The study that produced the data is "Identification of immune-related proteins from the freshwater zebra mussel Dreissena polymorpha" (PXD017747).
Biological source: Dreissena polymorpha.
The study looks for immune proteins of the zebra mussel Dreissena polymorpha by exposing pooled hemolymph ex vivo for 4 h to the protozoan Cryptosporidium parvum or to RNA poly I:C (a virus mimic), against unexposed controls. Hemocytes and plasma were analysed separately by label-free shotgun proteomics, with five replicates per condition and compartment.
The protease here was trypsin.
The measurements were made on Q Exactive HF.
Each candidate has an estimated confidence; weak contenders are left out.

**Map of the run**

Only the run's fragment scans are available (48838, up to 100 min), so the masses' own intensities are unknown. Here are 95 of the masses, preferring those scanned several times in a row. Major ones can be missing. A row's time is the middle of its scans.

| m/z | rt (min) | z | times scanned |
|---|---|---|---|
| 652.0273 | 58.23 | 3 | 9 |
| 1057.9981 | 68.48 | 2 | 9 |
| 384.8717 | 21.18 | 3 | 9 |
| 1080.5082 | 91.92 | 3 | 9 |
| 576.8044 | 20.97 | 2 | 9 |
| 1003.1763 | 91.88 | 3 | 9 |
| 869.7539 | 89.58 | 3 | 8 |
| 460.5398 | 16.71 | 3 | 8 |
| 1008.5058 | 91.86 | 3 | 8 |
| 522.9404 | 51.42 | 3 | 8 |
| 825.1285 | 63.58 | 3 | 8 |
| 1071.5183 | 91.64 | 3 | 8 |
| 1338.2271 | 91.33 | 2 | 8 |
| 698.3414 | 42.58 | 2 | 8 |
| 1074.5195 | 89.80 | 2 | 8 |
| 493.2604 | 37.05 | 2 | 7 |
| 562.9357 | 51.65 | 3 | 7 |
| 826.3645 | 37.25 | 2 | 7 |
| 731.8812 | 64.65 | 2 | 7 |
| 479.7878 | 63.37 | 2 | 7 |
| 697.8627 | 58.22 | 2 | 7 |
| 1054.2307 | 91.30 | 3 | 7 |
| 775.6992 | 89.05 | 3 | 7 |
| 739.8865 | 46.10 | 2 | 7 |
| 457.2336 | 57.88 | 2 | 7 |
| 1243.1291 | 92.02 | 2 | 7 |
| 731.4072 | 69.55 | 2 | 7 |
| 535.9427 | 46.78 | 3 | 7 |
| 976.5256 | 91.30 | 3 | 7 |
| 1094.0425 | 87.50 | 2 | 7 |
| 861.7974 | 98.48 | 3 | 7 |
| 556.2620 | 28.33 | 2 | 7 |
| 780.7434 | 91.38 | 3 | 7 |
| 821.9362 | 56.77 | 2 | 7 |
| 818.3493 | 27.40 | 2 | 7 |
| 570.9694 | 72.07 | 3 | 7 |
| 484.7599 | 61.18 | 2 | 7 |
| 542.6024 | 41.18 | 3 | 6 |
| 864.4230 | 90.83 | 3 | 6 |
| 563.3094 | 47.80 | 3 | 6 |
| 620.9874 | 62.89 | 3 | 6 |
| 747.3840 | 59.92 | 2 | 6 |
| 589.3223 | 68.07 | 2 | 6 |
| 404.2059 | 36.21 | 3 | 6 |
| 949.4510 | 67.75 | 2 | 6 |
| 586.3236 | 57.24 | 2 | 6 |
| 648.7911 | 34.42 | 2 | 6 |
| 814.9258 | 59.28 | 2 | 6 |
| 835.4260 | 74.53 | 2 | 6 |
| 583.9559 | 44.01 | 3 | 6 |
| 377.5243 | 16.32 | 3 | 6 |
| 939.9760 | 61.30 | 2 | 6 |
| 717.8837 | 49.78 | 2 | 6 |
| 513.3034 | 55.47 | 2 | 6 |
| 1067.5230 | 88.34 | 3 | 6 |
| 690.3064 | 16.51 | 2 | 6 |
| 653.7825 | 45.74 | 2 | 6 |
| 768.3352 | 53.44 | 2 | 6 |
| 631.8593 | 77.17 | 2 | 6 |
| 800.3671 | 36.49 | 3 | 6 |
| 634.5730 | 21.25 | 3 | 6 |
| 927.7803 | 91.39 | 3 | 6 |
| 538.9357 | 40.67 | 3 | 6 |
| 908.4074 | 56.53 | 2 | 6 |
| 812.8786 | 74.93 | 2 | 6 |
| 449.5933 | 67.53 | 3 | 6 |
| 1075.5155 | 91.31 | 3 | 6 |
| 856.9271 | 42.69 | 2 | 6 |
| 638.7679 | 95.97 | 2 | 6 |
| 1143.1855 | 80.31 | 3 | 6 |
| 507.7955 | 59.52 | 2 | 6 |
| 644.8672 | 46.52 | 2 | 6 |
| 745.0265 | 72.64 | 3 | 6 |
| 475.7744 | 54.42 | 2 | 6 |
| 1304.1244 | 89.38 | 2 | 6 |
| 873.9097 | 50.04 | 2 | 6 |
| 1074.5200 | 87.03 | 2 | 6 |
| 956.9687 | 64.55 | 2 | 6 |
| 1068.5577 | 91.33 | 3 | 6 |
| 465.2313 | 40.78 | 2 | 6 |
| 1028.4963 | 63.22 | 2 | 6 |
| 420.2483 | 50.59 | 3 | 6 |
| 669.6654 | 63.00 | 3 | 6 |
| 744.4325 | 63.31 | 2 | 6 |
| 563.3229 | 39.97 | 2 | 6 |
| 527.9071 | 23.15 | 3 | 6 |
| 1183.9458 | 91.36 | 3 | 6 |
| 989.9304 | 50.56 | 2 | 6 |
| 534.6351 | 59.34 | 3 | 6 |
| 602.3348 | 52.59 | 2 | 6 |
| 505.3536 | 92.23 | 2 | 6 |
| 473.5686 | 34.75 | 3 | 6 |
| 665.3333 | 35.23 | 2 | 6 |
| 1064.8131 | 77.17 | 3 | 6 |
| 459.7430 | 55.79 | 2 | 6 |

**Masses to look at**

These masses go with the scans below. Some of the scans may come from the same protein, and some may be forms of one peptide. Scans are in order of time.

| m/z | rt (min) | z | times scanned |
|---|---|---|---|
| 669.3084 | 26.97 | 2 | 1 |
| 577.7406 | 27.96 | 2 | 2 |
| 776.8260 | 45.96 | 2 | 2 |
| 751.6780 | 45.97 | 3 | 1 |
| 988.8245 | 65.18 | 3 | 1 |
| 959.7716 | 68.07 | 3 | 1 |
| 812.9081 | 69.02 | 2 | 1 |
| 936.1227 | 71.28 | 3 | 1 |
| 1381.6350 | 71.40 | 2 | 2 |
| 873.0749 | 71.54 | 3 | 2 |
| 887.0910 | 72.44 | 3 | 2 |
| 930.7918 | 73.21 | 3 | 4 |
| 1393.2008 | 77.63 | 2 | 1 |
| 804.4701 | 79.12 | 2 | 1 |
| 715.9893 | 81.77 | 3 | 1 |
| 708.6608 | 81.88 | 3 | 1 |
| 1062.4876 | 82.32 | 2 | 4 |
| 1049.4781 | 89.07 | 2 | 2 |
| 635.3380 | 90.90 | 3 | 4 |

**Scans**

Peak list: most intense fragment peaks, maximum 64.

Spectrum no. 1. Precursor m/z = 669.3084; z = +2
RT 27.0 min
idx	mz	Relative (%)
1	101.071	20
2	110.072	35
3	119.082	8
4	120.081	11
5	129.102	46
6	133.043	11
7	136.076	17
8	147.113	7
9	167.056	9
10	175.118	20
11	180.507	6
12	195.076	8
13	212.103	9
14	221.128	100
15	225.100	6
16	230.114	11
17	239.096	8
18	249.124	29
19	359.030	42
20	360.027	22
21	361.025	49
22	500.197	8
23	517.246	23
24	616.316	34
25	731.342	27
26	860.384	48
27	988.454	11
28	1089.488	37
First choice: TFTQEDVNNNR
Probability correct: 0.99
Runners-up: n/a
Source protein: Calx-beta domain-containing protein (DPMN_033043, A0A9D4M330)
Identified fragments: Q immonium at 101.071; F immonium at 120.081; y1 at 175.118; int. TQ-H2O at 212.103; a2 at 221.128; int. TQ at 230.114; b2 at 249.124; y4 at 517.246; y5 at 616.316; y6 at 731.342; y7 at 860.384; y9 at 1089.488

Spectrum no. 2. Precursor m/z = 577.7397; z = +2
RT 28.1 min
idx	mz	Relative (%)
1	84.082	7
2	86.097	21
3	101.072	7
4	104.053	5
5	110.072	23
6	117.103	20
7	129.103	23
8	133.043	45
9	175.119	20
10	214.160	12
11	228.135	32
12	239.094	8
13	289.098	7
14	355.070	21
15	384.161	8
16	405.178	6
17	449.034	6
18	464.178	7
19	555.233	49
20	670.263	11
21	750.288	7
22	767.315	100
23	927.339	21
First choice: GAVC[Carbamidomethyl]PDGYC[Carbamidomethyl]R
Probability correct: 0.99
Runners-up: n/a
Source protein: C-type lectin domain-containing protein (DPMN_099169, A0A9D4LF39)
Identified fragments: a2 at 101.072; C(cam) immonium at 133.043; y1 at 175.119; b3 at 228.135; y6^2 at 384.161; y7^2 at 464.178; y4 at 555.233; y5 at 670.263; y6-NH3 at 750.288; y6 at 767.315; y7 at 927.339

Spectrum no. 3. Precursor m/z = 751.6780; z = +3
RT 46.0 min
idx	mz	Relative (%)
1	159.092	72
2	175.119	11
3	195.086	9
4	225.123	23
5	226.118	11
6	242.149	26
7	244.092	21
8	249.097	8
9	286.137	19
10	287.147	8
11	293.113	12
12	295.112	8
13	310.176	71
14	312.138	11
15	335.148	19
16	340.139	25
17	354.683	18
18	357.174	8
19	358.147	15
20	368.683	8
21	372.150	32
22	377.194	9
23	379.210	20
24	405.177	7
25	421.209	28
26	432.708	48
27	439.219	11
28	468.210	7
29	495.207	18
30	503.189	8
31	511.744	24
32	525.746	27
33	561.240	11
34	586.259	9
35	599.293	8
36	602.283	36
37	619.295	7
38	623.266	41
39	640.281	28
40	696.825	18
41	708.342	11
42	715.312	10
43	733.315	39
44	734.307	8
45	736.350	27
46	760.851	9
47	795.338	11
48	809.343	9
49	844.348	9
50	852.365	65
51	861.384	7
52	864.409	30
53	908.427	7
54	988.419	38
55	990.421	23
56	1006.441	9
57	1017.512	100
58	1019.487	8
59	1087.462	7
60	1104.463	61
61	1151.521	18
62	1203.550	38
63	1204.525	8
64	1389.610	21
First choice: IQHGYHQWVNEQMYEYK
Probability correct: 0.99
Runners-up: n/a
Source protein: C-type lectin domain-containing protein (DPMN_099169, A0A9D4LF39)
Identified fragments: W immonium at 159.092; int. HG at 195.086; b2-NH3 at 225.123; b2 at 242.149; int. NE at 244.092; int. YE at 293.113; int. MY at 295.112; y2 at 310.176; b6^2 at 368.683; int. NEQ at 372.150; b3 at 379.210; y3-H2O at 421.209; b7^2 at 432.708; y3 at 439.219; int. HGYH at 495.207; int. NEQM at 503.189; b8^2 at 525.746; b5 at 599.293; y4 at 602.283; b11^2 at 696.825; y5-H2O at 715.312; y5 at 733.315; b6 at 736.350; b12^2 at 760.851; y6-NH3 at 844.348; y6 at 861.384; b7 at 864.409; y7 at 990.421; y15^2 at 1006.441; y8 at 1104.463; y10 at 1389.610

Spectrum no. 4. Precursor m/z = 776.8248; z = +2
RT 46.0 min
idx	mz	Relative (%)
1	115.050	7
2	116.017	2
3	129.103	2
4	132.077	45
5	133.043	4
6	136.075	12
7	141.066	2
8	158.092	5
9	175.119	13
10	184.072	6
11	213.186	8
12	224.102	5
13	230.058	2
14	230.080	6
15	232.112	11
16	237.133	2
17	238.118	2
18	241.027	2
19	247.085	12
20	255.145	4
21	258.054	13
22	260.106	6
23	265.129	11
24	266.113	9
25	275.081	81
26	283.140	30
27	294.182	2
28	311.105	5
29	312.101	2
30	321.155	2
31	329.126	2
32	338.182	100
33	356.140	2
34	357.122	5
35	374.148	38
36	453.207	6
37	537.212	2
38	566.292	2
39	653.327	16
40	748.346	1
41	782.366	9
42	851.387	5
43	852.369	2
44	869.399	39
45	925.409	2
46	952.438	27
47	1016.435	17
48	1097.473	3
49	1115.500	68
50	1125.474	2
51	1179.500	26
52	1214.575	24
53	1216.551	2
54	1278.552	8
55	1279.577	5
First choice: NC[Carbamidomethyl]VYM[Oxidation]SESLDYR
Probability correct: 0.99
Runners-up: n/a
Source protein: C-type lectin domain-containing protein (DPMN_099169, A0A9D4LF39) (or a close relative)
Identified fragments: C(cam) immonium at 133.043; Y immonium at 136.075; y1-NH3 at 158.092; y1 at 175.119; int. C[Carbamidomethyl]V-CO at 232.112; a2 at 247.085; b2-NH3 at 258.054; int. C[Carbamidomethyl]V at 260.106; b2 at 275.081; int. YM[Oxidation] at 311.105; y2-NH3 at 321.155; y2 at 338.182; b3-H2O at 356.140; b3-NH3 at 357.122; b3 at 374.148; y3 at 453.207; b4 at 537.212; y4 at 566.292; y5 at 653.327; y6 at 782.366; y7-H2O at 851.387; y7-NH3 at 852.369; y7 at 869.399; y8-CH4SO at 952.438; y8 at 1016.435; y9-CH4SO at 1115.500; y9 at 1179.500; y10-CH4SO at 1214.575

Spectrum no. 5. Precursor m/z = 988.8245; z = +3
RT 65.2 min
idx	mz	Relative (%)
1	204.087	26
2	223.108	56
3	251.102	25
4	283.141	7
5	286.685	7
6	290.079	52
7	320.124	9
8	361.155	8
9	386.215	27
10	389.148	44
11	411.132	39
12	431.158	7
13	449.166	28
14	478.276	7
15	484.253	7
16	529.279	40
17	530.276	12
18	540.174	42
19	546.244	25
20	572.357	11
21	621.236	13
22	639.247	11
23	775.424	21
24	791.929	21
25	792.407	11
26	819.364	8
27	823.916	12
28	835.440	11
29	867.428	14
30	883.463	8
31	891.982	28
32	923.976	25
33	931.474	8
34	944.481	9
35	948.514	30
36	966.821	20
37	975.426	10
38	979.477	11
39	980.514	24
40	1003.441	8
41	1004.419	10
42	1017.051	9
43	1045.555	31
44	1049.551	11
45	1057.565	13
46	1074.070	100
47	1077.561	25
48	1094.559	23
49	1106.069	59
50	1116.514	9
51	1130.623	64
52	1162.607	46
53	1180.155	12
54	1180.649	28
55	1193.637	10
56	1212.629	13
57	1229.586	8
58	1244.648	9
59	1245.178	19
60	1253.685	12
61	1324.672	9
First choice: SYC[Carbamidomethyl]EVLGGHLFSPVSQSMAAAAEGALRR
Probability correct: 0.90
Runners-up: n/a
Source protein: a variant or close relative of C-type lectin domain-containing protein (DPMN_099169, A0A9D4LF39)
Identified fragments: a2 at 223.108; b2 at 251.102; y5^2 at 286.685; b3 at 411.132; b4 at 540.174; y5 at 572.357; b5-H2O at 621.236; b5 at 639.247; b9 at 1003.441; b10 at 1116.514

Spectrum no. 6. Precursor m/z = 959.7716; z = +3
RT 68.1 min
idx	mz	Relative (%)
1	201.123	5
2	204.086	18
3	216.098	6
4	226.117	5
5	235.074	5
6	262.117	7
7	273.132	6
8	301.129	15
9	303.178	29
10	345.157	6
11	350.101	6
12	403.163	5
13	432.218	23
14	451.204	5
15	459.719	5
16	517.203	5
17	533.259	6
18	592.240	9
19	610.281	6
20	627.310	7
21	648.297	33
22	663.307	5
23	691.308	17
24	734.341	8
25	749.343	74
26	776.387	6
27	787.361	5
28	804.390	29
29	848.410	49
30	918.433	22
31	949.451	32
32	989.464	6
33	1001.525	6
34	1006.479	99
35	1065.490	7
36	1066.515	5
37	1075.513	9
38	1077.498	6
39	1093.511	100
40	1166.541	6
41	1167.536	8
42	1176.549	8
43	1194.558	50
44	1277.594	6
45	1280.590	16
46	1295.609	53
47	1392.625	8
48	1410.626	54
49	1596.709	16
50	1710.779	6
First choice: M[Oxidation]SDKKALNFTNWDN[Deamidated]TSGTVTSEEGAR picked at isotope +1
Probability correct: 0.45
Runners-up: M[Oxidation]SDKKALNFTN[Deamidated]WDNTSGTVTSEEGAR picked at isotope +1 (0.20); M[Oxidation]SDKKALN[Deamidated]FTNWDNTSGTVTSEEGAR picked at isotope +1 (0.20)
Source protein: a variant or close relative of C-type lectin domain-containing protein (DPMN_099169, A0A9D4LF39)
Identified fragments, taking the likeliest candidate: int. TV at 201.123; int. TN at 216.098; b2 at 235.074; int. NF at 262.117; int. NW at 301.129; y3 at 303.178; b3 at 350.101; y4 at 432.218; int. TNWD at 517.203; y6 at 648.297; y7 at 749.343; y8 at 848.410; y9 at 949.451; y10 at 1006.479; y11 at 1093.511; y12-H2O at 1176.549; y12 at 1194.558

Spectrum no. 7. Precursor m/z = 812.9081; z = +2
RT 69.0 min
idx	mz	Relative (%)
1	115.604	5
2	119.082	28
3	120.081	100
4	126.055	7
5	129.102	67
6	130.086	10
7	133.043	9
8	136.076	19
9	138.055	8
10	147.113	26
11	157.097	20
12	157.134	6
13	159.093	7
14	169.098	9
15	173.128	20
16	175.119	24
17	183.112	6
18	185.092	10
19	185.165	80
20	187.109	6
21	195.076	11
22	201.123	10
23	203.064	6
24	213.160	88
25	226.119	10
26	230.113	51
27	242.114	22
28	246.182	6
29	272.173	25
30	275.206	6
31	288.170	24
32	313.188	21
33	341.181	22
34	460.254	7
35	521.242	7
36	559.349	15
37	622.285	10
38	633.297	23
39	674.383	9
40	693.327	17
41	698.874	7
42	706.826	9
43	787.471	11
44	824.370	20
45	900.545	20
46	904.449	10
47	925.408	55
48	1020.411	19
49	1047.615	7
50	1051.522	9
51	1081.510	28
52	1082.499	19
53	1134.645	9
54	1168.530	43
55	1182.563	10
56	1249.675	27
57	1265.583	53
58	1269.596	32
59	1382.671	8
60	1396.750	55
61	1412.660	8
First choice: VIFPSGVTMATC[Carbamidomethyl]DVK
Probability correct: 0.99
Runners-up: n/a
Source protein: Calx-beta domain-containing protein (DPMN_033043, A0A9D4M330)
Identified fragments: F immonium at 120.081; y1-H2O at 129.102; y1-NH3 at 130.086; C(cam) immonium at 133.043; y1 at 147.113; int. GV at 157.097; int. VT-CO at 173.128; int. VT-H2O at 183.112; int. PS at 185.092; a2 at 185.165; int. VT at 201.123; b2 at 213.160; int. PSG at 242.114; y2 at 246.182; int. PSGV at 341.181; y4 at 521.242; y5 at 622.285; y12^2 at 633.297; y6 at 693.327; y13^2 at 706.826; y7 at 824.370; y8 at 925.408; y10 at 1081.510; y11 at 1168.530; y12 at 1265.583; y13 at 1412.660
Likely interfering peptide: TQFDSFLLDNGLKK, charge 2, m/z 813.43; its peaks: b2 at 230.113; y2 at 275.206; y6 at 674.383; y7 at 787.471; y8 at 900.545; y9 at 1047.615; y10 at 1134.645; y11 at 1249.675; y12 at 1396.750

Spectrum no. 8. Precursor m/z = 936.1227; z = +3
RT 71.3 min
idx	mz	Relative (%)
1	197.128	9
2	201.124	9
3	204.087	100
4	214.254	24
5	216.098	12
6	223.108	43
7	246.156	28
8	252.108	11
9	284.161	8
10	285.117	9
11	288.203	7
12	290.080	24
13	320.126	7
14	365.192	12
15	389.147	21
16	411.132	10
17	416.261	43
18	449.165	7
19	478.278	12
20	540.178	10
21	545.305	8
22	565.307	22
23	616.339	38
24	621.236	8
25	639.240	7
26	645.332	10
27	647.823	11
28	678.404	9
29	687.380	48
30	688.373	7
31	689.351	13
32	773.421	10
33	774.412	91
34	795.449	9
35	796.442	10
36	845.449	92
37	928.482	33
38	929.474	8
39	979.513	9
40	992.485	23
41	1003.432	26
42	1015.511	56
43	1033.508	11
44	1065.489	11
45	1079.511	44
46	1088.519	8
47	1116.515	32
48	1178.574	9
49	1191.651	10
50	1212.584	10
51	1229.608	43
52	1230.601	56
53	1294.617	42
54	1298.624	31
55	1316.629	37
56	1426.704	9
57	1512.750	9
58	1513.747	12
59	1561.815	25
First choice: SYC[Carbamidomethyl]EVLGGHLLSPVSQSM[Dioxidation]AAAAEGALR
Probability correct: 0.85
Runners-up: n/a
Source protein: a variant or close relative of C-type lectin domain-containing protein (DPMN_099169, A0A9D4LF39)
Identified fragments: a2 at 223.108; int. GGH at 252.108; int. SPV at 284.161; y2 at 288.203; int. LGGH at 365.192; int. C[Carbamidomethyl]EV at 389.147; b3 at 411.132; y4 at 416.261; b4 at 540.178; y5 at 545.305; y6 at 616.339; b5-H2O at 621.236; b5 at 639.240; y7 at 687.380; y10 at 992.485; b9 at 1003.432; y11 at 1079.511; a10 at 1088.519; b10 at 1116.515; b11 at 1229.608; b11 13C at 1230.601; y13 at 1294.617; b12-H2O at 1298.624; b12 at 1316.629; b14 at 1512.750; b14 13C at 1513.747

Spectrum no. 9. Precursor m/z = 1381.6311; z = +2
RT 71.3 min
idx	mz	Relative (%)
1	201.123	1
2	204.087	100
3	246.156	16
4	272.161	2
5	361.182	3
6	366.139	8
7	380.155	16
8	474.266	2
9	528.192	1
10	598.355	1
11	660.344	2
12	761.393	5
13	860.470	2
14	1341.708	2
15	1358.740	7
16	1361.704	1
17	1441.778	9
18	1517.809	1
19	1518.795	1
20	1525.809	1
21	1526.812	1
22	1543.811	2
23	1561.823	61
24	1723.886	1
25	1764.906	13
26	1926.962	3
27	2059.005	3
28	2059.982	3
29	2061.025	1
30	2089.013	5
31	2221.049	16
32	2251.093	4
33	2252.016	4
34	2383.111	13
First choice: TVALNVTWIDAR with an N-glycan of about 1404 Da, composition not settled
Probability correct: 0.90
Runners-up: n/a
Source protein: C-type lectin domain-containing protein (DPMN_099169, A0A9D4LF39)
Identified fragments: b2 at 201.123; HexNAc oxonium at 204.087; y2 at 246.156; b3 at 272.161; y3 at 361.182; HexHexNAc oxonium at 366.139; y4 at 474.266; Hex2HexNAc oxonium at 528.192; b6 at 598.355; y5 at 660.344; y6 at 761.393; y7 at 860.470; Y0 at 1358.740; Y1 at 1561.823; Y2 at 1764.906; Y3 at 1926.962; Y4 at 2089.013

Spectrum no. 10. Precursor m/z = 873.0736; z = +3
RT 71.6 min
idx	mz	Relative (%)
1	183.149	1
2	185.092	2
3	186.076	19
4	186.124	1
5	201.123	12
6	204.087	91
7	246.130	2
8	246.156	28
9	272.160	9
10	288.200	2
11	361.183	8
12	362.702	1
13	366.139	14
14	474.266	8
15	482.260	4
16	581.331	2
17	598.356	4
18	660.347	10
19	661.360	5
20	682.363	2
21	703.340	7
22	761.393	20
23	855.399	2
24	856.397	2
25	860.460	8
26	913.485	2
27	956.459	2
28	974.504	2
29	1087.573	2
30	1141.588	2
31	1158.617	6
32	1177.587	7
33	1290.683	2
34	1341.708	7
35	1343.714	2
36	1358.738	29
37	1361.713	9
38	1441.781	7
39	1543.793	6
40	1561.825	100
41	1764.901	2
First choice: TVALN[Glycan:HexNAc3Hex4]VTWIDAR picked at isotope +1
Probability correct: 0.90
Runners-up: n/a
Source protein: C-type lectin domain-containing protein (DPMN_099169, A0A9D4LF39)
Identified fragments: HexNAc-H2O oxonium at 186.076; b2 at 201.123; HexNAc oxonium at 204.087; y2 at 246.156; b3 at 272.160; y3 at 361.183; HexHexNAc oxonium at 366.139; y4 at 474.266; b5-NH3 at 482.260; b6-NH3 at 581.331; b6 at 598.356; y5 at 660.347; y6 at 761.393; y7 at 860.460; y8 at 974.504; y10-NH3 at 1141.588; y10 at 1158.617; Y0 at 1358.738; Y1 at 1561.825; Y2 at 1764.901

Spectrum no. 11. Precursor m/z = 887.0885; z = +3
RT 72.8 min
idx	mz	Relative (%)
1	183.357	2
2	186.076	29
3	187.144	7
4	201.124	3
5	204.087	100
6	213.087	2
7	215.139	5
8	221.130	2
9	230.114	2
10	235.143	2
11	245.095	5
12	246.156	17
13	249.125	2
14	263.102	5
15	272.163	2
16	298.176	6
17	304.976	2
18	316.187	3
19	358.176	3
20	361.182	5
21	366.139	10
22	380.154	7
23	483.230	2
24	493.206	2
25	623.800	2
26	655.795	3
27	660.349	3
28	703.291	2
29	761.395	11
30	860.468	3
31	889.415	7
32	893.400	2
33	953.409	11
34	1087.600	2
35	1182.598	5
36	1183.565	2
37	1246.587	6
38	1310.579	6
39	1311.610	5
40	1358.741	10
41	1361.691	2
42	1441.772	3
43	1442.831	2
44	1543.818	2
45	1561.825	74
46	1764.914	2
First choice: TVALNVTWIDAR plus an N-glycan near 1299 Da; its composition is open, taking the precursor as the M+2 isotope peak
Probability correct: 0.90
Runners-up: n/a
Source protein: C-type lectin domain-containing protein (DPMN_099169, A0A9D4LF39)
Identified fragments: HexNAc-H2O oxonium at 186.076; b2 at 201.124; HexNAc oxonium at 204.087; y2 at 246.156; b3 at 272.163; y3 at 361.182; HexHexNAc oxonium at 366.139; y5 at 660.349; y6 at 761.395; y7 at 860.468; y9 at 1087.600; Y0 at 1358.741; Y1 at 1561.825; Y2 at 1764.914

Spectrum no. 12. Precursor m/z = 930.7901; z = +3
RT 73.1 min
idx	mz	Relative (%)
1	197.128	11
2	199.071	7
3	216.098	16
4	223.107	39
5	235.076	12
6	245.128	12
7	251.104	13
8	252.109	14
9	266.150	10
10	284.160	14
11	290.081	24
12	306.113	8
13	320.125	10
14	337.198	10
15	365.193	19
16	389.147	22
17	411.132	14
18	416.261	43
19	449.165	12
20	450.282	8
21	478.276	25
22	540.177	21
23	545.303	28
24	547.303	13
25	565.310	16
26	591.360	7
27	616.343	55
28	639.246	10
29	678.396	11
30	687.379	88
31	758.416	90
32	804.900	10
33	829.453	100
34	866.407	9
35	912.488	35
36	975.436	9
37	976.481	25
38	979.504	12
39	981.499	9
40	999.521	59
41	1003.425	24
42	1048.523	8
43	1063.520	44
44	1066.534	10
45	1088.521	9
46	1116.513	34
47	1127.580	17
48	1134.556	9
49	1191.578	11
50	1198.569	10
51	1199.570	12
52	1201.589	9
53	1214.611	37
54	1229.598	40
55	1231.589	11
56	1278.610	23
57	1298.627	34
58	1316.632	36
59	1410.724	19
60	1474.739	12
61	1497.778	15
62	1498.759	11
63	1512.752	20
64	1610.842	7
Compared with scan 8, this peptide measures about 16.00 Da lighter. The peaks in common include scan 8's b10, b11, b12, b14, y4, y5, y6 and y7. Moved by the same mass: scan 8's y10 to 976.481, y11 to 1063.520, y13 to 1278.610.
First choice: SYC[Carbamidomethyl]EVLGGHLLSPVSQSM[Oxidation]AAAAEGALR
Probability correct: 0.99
Runners-up: n/a
Source protein: a variant or close relative of C-type lectin domain-containing protein (DPMN_099169, A0A9D4LF39)
Identified fragments: int. PV at 197.128; int. SQ at 216.098; a2 at 223.107; int. SM[Oxidation] at 235.076; b2 at 251.104; int. GGH at 252.109; int. SPV-H2O at 266.150; int. SPV at 284.160; int. C[Carbamidomethyl]E at 290.081; int. SM[Oxidation]A at 306.113; int. LGGH at 365.193; int. C[Carbamidomethyl]EV at 389.147; b3 at 411.132; y4 at 416.261; b4 at 540.177; y5 at 545.303; y6 at 616.343; b5 at 639.246; y7 at 687.379; y8 at 758.416; y9 at 829.453; y10-CH4SO at 912.488; a9 at 975.436; y10 at 976.481; y11-CH4SO at 999.521; b9 at 1003.425; y11 at 1063.520; a10 at 1088.521; b10 at 1116.513; y12-CH4SO at 1127.580; y12 at 1191.578; y13-CH4SO at 1214.611; b11 at 1229.598; y13 at 1278.610; b12-H2O at 1298.627; b12 at 1316.632; y15 at 1474.739; b14 at 1512.752; y17-CH4SO at 1610.842

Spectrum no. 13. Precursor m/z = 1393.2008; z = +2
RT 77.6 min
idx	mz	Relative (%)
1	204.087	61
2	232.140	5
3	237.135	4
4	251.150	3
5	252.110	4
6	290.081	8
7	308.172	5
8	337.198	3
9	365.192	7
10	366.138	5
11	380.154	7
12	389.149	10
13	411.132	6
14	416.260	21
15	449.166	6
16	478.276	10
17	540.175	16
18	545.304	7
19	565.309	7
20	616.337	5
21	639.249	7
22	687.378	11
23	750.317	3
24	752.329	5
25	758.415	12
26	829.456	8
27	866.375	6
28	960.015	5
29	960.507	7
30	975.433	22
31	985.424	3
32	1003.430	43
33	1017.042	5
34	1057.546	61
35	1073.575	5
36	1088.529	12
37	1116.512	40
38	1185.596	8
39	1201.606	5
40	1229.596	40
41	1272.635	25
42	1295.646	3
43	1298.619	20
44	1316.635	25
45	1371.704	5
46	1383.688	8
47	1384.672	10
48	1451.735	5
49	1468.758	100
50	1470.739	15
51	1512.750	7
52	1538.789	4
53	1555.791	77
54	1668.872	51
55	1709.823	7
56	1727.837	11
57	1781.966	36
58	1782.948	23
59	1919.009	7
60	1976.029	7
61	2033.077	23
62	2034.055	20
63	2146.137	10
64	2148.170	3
First choice: AYC[Carbamidomethyl]EVLGGH[Oxidation]LLSPVSHSMAAAAEGALR picked at isotope +2
Probability correct: 0.65
Runners-up: n/a
Source protein: C-type lectin domain-containing protein (DPMN_099169, A0A9D4LF39), if the peptide is right
Identified fragments: int. C[Carbamidomethyl]EV at 389.149; y4 at 416.260; y5 at 545.304; y6 at 616.337; y7 at 687.378; y8 at 758.415; y9 at 829.456; a9 at 975.433; b9-H2O at 985.424; b9 at 1003.430; b10 at 1116.512; a11 at 1201.606; b11 at 1229.596; b12-H2O at 1298.619; b12 at 1316.635; b14 at 1512.750

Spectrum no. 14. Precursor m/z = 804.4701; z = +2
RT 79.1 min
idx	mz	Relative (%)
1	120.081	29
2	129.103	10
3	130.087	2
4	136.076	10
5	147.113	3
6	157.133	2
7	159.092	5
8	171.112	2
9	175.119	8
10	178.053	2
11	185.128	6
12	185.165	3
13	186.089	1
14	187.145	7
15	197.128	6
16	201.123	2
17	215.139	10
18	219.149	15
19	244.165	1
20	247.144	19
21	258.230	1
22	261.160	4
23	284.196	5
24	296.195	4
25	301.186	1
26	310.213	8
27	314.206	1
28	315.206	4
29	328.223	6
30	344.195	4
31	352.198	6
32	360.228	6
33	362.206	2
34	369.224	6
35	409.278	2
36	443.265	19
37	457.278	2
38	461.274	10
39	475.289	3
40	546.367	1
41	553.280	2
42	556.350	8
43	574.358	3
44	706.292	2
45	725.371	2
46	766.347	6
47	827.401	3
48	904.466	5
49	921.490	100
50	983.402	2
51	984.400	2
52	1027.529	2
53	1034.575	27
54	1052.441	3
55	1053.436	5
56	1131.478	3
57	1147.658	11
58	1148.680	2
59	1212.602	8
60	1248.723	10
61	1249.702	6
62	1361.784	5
First choice: FVITLLPVNNQPPR
Probability correct: 0.99
Runners-up: n/a
Source protein: Calx-beta domain-containing protein (DPMN_033043, A0A9D4M330)
Identified fragments: F immonium at 120.081; y1 at 175.119; int. IT-CO at 187.145; int. PV at 197.128; int. IT at 215.139; a2 at 219.149; b2 at 247.144; int. VIT-H2O at 296.195; int. LPV at 310.213; int. VIT at 314.206; int. ITL at 328.223; y3-NH3 at 352.198; b3 at 360.228; y3 at 369.224; b4-H2O at 443.265; b4 at 461.274; a5 at 546.367; b5-H2O at 556.350; b5 at 574.358; y6 at 725.371; y8-NH3 at 904.466; y8 at 921.490; y9 at 1034.575; y10 at 1147.658; y12 at 1361.784

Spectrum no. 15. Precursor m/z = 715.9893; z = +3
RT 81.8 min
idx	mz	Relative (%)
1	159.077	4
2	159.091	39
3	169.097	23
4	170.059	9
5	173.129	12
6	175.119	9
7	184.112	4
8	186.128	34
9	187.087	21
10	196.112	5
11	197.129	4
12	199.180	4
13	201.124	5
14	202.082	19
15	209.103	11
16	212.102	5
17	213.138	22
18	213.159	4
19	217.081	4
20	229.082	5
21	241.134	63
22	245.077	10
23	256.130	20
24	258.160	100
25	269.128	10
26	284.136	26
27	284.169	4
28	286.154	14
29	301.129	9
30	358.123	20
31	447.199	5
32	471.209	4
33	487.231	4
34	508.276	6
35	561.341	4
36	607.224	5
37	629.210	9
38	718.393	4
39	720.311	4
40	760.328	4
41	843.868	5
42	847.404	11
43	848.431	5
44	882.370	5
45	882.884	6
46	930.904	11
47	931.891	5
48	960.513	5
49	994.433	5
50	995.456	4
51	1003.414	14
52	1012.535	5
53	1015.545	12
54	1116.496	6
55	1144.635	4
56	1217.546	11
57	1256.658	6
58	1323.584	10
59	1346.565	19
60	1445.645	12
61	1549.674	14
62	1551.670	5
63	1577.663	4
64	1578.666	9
First choice: none found

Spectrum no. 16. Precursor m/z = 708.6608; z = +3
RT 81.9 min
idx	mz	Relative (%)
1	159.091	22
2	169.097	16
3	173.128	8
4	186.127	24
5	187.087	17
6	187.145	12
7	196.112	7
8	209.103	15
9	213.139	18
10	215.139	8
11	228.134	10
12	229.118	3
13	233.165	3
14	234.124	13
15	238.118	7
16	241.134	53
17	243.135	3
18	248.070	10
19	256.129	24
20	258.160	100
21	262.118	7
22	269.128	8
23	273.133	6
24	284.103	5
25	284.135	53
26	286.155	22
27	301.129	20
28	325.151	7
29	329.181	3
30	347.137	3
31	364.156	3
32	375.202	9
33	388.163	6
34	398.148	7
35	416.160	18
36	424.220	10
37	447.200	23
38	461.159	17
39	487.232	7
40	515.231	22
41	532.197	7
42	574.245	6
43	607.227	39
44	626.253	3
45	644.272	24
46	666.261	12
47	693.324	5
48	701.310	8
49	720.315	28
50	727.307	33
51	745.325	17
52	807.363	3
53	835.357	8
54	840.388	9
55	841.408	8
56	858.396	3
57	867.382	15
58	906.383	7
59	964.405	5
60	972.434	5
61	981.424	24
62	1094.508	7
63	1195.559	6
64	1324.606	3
First choice: WVPASC[Carbamidomethyl]VETINFLC[Carbamidomethyl]YHAG
Probability correct: 0.50
Runners-up: WVPASC[Carbamidomethyl]VETLNFLC[Carbamidomethyl]YHAG (0.50)
Source protein: C-type lectin domain-containing protein (DPMN_099169, A0A9D4LF39)
Identified fragments, taking the likeliest candidate: W immonium at 159.091; int. PAS-H2O at 238.118; int. PAS at 256.129; a2 at 258.160; y3 at 284.135; b2 at 286.155; int. TIN at 329.181; int. SC[Carbamidomethyl]V at 347.137; int. INF at 375.202; int. PASC[Carbamidomethyl] at 416.160; y4 at 447.200; int. C[Carbamidomethyl]YH at 461.159; int. PASC[Carbamidomethyl]V at 515.231; int. C[Carbamidomethyl]YHA at 532.197; int. LC[Carbamidomethyl]YH at 574.245; y5 at 607.227; int. PASC[Carbamidomethyl]VE at 644.272; b6 at 701.310; y6 at 720.315; y7 at 867.382; y8-NH3 at 964.405; y8 at 981.424; y9 at 1094.508; y10 at 1195.559; y11 at 1324.606

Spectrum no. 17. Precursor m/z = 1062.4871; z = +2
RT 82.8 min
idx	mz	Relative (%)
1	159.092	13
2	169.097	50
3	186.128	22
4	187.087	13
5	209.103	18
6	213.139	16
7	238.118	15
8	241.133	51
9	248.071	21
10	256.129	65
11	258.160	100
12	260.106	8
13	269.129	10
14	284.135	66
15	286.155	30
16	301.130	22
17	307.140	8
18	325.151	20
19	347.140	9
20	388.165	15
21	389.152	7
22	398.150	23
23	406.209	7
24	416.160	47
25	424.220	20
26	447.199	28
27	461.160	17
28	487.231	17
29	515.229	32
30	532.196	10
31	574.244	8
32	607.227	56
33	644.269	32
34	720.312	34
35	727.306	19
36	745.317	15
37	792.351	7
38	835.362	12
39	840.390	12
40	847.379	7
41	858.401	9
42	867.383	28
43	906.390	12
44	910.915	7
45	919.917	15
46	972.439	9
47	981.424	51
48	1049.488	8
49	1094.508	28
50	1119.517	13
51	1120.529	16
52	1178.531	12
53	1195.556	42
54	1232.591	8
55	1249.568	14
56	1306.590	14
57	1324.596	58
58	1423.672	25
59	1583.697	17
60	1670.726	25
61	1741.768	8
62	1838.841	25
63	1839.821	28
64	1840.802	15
First choice: WVPASC[Carbamidomethyl]VETINFLC[Carbamidomethyl]YHAG
Probability correct: 0.50
Runners-up: WVPASC[Carbamidomethyl]VETLNFLC[Carbamidomethyl]YHAG (0.50)
Source protein: C-type lectin domain-containing protein (DPMN_099169, A0A9D4LF39)
Identified fragments, taking the likeliest candidate: W immonium at 159.092; int. PA at 169.097; int. HA at 209.103; int. PAS-H2O at 238.118; int. SC[Carbamidomethyl] at 248.071; int. PAS at 256.129; a2 at 258.160; int. C[Carbamidomethyl]V at 260.106; y3 at 284.135; b2 at 286.155; int. YH at 301.130; int. SC[Carbamidomethyl]V at 347.140; int. C[Carbamidomethyl]VE at 389.152; int. PASC[Carbamidomethyl] at 416.160; y4 at 447.199; int. C[Carbamidomethyl]YH at 461.160; int. PASC[Carbamidomethyl]V at 515.229; int. C[Carbamidomethyl]YHA at 532.196; int. LC[Carbamidomethyl]YH at 574.244; y5 at 607.227; int. PASC[Carbamidomethyl]VE at 644.269; y6 at 720.312; y13^2 at 792.351; y7 at 867.383; y16-H2O^2 at 910.915; y16^2 at 919.917; y8 at 981.424; y9 at 1094.508; y10-NH3 at 1178.531; y10 at 1195.556; y11-H2O at 1306.590; y11 at 1324.596; y12 at 1423.672; y13 at 1583.697; y14 at 1670.726; y15 at 1741.768

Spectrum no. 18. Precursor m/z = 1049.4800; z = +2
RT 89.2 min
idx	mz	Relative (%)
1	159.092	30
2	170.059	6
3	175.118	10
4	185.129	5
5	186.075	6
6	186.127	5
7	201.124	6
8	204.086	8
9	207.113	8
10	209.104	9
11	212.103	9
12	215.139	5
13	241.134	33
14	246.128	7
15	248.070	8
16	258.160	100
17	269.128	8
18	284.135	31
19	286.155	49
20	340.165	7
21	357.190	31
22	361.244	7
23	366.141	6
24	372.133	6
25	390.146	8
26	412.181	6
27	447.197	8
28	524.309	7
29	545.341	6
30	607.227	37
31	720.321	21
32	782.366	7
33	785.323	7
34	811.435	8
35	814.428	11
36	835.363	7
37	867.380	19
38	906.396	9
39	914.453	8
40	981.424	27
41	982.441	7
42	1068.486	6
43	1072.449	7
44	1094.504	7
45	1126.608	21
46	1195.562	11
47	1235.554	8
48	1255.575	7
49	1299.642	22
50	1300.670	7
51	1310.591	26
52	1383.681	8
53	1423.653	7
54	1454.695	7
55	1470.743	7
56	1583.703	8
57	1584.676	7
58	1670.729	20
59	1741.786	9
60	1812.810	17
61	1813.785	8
First choice: WVAASC[Carbamidomethyl]VETINFLC[Carbamidomethyl]YHAG
Probability correct: 0.99
Runners-up: n/a
Source protein: a variant or close relative of C-type lectin domain-containing protein (DPMN_099169, A0A9D4LF39)
Identified fragments: W immonium at 159.092; int. HA at 209.104; int. TI at 215.139; int. SC[Carbamidomethyl] at 248.070; a2 at 258.160; y3 at 284.135; b2 at 286.155; b3 at 357.190; int. AASC[Carbamidomethyl] at 390.146; y4 at 447.197; y5 at 607.227; y6 at 720.321; y7 at 867.380; y8 at 981.424; y9 at 1094.504; y10 at 1195.562; y12 at 1423.653; y13 at 1583.703; y14 at 1670.729; y15 at 1741.786; y16 at 1812.810

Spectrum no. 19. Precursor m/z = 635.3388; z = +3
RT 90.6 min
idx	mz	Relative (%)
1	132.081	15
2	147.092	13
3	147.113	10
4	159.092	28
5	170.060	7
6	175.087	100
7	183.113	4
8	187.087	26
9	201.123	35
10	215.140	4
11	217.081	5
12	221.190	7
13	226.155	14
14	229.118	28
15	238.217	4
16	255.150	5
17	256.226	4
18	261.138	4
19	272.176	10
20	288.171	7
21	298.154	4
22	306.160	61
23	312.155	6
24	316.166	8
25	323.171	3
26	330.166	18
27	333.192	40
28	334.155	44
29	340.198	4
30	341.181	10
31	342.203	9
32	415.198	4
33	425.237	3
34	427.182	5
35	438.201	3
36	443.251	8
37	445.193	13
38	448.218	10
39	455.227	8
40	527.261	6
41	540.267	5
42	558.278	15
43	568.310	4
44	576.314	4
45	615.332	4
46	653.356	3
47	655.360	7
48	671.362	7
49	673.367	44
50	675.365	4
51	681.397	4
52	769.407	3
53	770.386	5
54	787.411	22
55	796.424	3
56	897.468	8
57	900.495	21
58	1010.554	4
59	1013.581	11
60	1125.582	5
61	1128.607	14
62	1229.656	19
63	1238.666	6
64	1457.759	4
First choice: FWLDITDLLNPKDWK
Probability correct: 0.50
Runners-up: FWIDITDLLNPKDWK (0.50)
Source protein: C-type lectin domain-containing protein (DPMN_099169, A0A9D4LF39)
Identified fragments, taking the likeliest candidate: y1 at 147.113; W immonium at 159.092; int. LD-CO at 201.123; int. IT at 215.140; int. TD at 217.081; int. PK at 226.155; int. LD at 229.118; a2 at 306.160; int. DIT-H2O at 312.155; y2-NH3 at 316.166; int. DIT at 330.166; y2 at 333.192; b2 at 334.155; int. NPK at 340.198; int. PKD at 341.181; int. LDI at 342.203; int. WLD at 415.198; int. LDIT at 443.251; int. DITD at 445.193; y3 at 448.218; int. NPKD at 455.227; int. PKDW at 527.261; y4 at 576.314; y10^2 at 615.332; y5-H2O at 655.360; y5 at 673.367; y6-H2O at 769.407; y6-NH3 at 770.386; y6 at 787.411; y7 at 900.495; y8 at 1013.581; y9 at 1128.607; y10 at 1229.656; y12 at 1457.759

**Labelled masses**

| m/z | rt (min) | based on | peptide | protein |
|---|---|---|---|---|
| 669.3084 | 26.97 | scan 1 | TFTQEDVNNNR | Calx-beta domain-containing protein (A0A9D4M330) |
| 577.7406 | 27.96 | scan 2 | GAVC[Carbamidomethyl]PDGYC[Carbamidomethyl]R | C-type lectin domain-containing protein (A0A9D4LF39) |
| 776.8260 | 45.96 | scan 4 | NC[Carbamidomethyl]VYM[Oxidation]SESLDYR | C-type lectin domain-containing protein (A0A9D4LF39) (or a close relative) |
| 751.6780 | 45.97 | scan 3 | IQHGYHQWVNEQMYEYK | C-type lectin domain-containing protein (A0A9D4LF39) |
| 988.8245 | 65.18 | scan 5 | SYC[Carbamidomethyl]EVLGGHLFSPVSQSMAAAAEGALRR | a variant or close relative of C-type lectin domain-containing protein (A0A9D4LF39) |
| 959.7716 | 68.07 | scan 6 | M[Oxidation]SDKKALNFTNWDN[Deamidated]TSGTVTSEEGAR picked at isotope +1 (uncertain) | a variant or close relative of C-type lectin domain-containing protein (A0A9D4LF39) |
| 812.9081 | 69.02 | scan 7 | VIFPSGVTMATC[Carbamidomethyl]DVK | Calx-beta domain-containing protein (A0A9D4M330) |
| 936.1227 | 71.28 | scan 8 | SYC[Carbamidomethyl]EVLGGHLLSPVSQSM[Dioxidation]AAAAEGALR | a variant or close relative of C-type lectin domain-containing protein (A0A9D4LF39) |
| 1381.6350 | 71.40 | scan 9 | TVALNVTWIDAR, glycosylated (about 1404 Da of glycan, composition uncertain) | C-type lectin domain-containing protein (A0A9D4LF39) |
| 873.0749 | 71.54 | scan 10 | TVALN[Glycan:HexNAc3Hex4]VTWIDAR picked at isotope +1 | C-type lectin domain-containing protein (A0A9D4LF39) |
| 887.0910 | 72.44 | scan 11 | TVALNVTWIDAR, glycosylated (about 1299 Da of glycan, composition uncertain), taking the precursor as the M+2 isotope peak | C-type lectin domain-containing protein (A0A9D4LF39) |
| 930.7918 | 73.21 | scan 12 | SYC[Carbamidomethyl]EVLGGHLLSPVSQSM[Oxidation]AAAAEGALR | a variant or close relative of C-type lectin domain-containing protein (A0A9D4LF39) |
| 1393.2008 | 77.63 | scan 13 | AYC[Carbamidomethyl]EVLGGH[Oxidation]LLSPVSHSMAAAAEGALR picked at isotope +2 (uncertain) | C-type lectin domain-containing protein (A0A9D4LF39), if the peptide is right |
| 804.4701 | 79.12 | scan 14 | FVITLLPVNNQPPR | Calx-beta domain-containing protein (A0A9D4M330) |
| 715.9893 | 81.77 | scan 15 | not assigned | - |
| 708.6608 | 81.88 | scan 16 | WVPASC[Carbamidomethyl]VETINFLC[Carbamidomethyl]YHAG (I or L uncertain) | C-type lectin domain-containing protein (A0A9D4LF39) |
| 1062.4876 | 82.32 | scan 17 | WVPASC[Carbamidomethyl]VETINFLC[Carbamidomethyl]YHAG (I or L uncertain) | C-type lectin domain-containing protein (A0A9D4LF39) |
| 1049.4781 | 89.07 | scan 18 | WVAASC[Carbamidomethyl]VETINFLC[Carbamidomethyl]YHAG | a variant or close relative of C-type lectin domain-containing protein (A0A9D4LF39) |
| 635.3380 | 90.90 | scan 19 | FWLDITDLLNPKDWK (I or L uncertain) | C-type lectin domain-containing protein (A0A9D4LF39) |

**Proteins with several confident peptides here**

- Scans 1, 7 and 14: 3 peptides of Calx-beta domain-containing protein (DPMN_033043, A0A9D4M330). These scans cover residues 481-491, 528-541 and 1679-1693 of its 2932 residues.
- Scans 2, 3, 4, 5, 6, 8, 9, 10, 11, 12, 16, 17, 18 and 19: 10 peptides of C-type lectin domain-containing protein (DPMN_099169, A0A9D4LF39) or of its close relatives. Scan 13 may belong here too.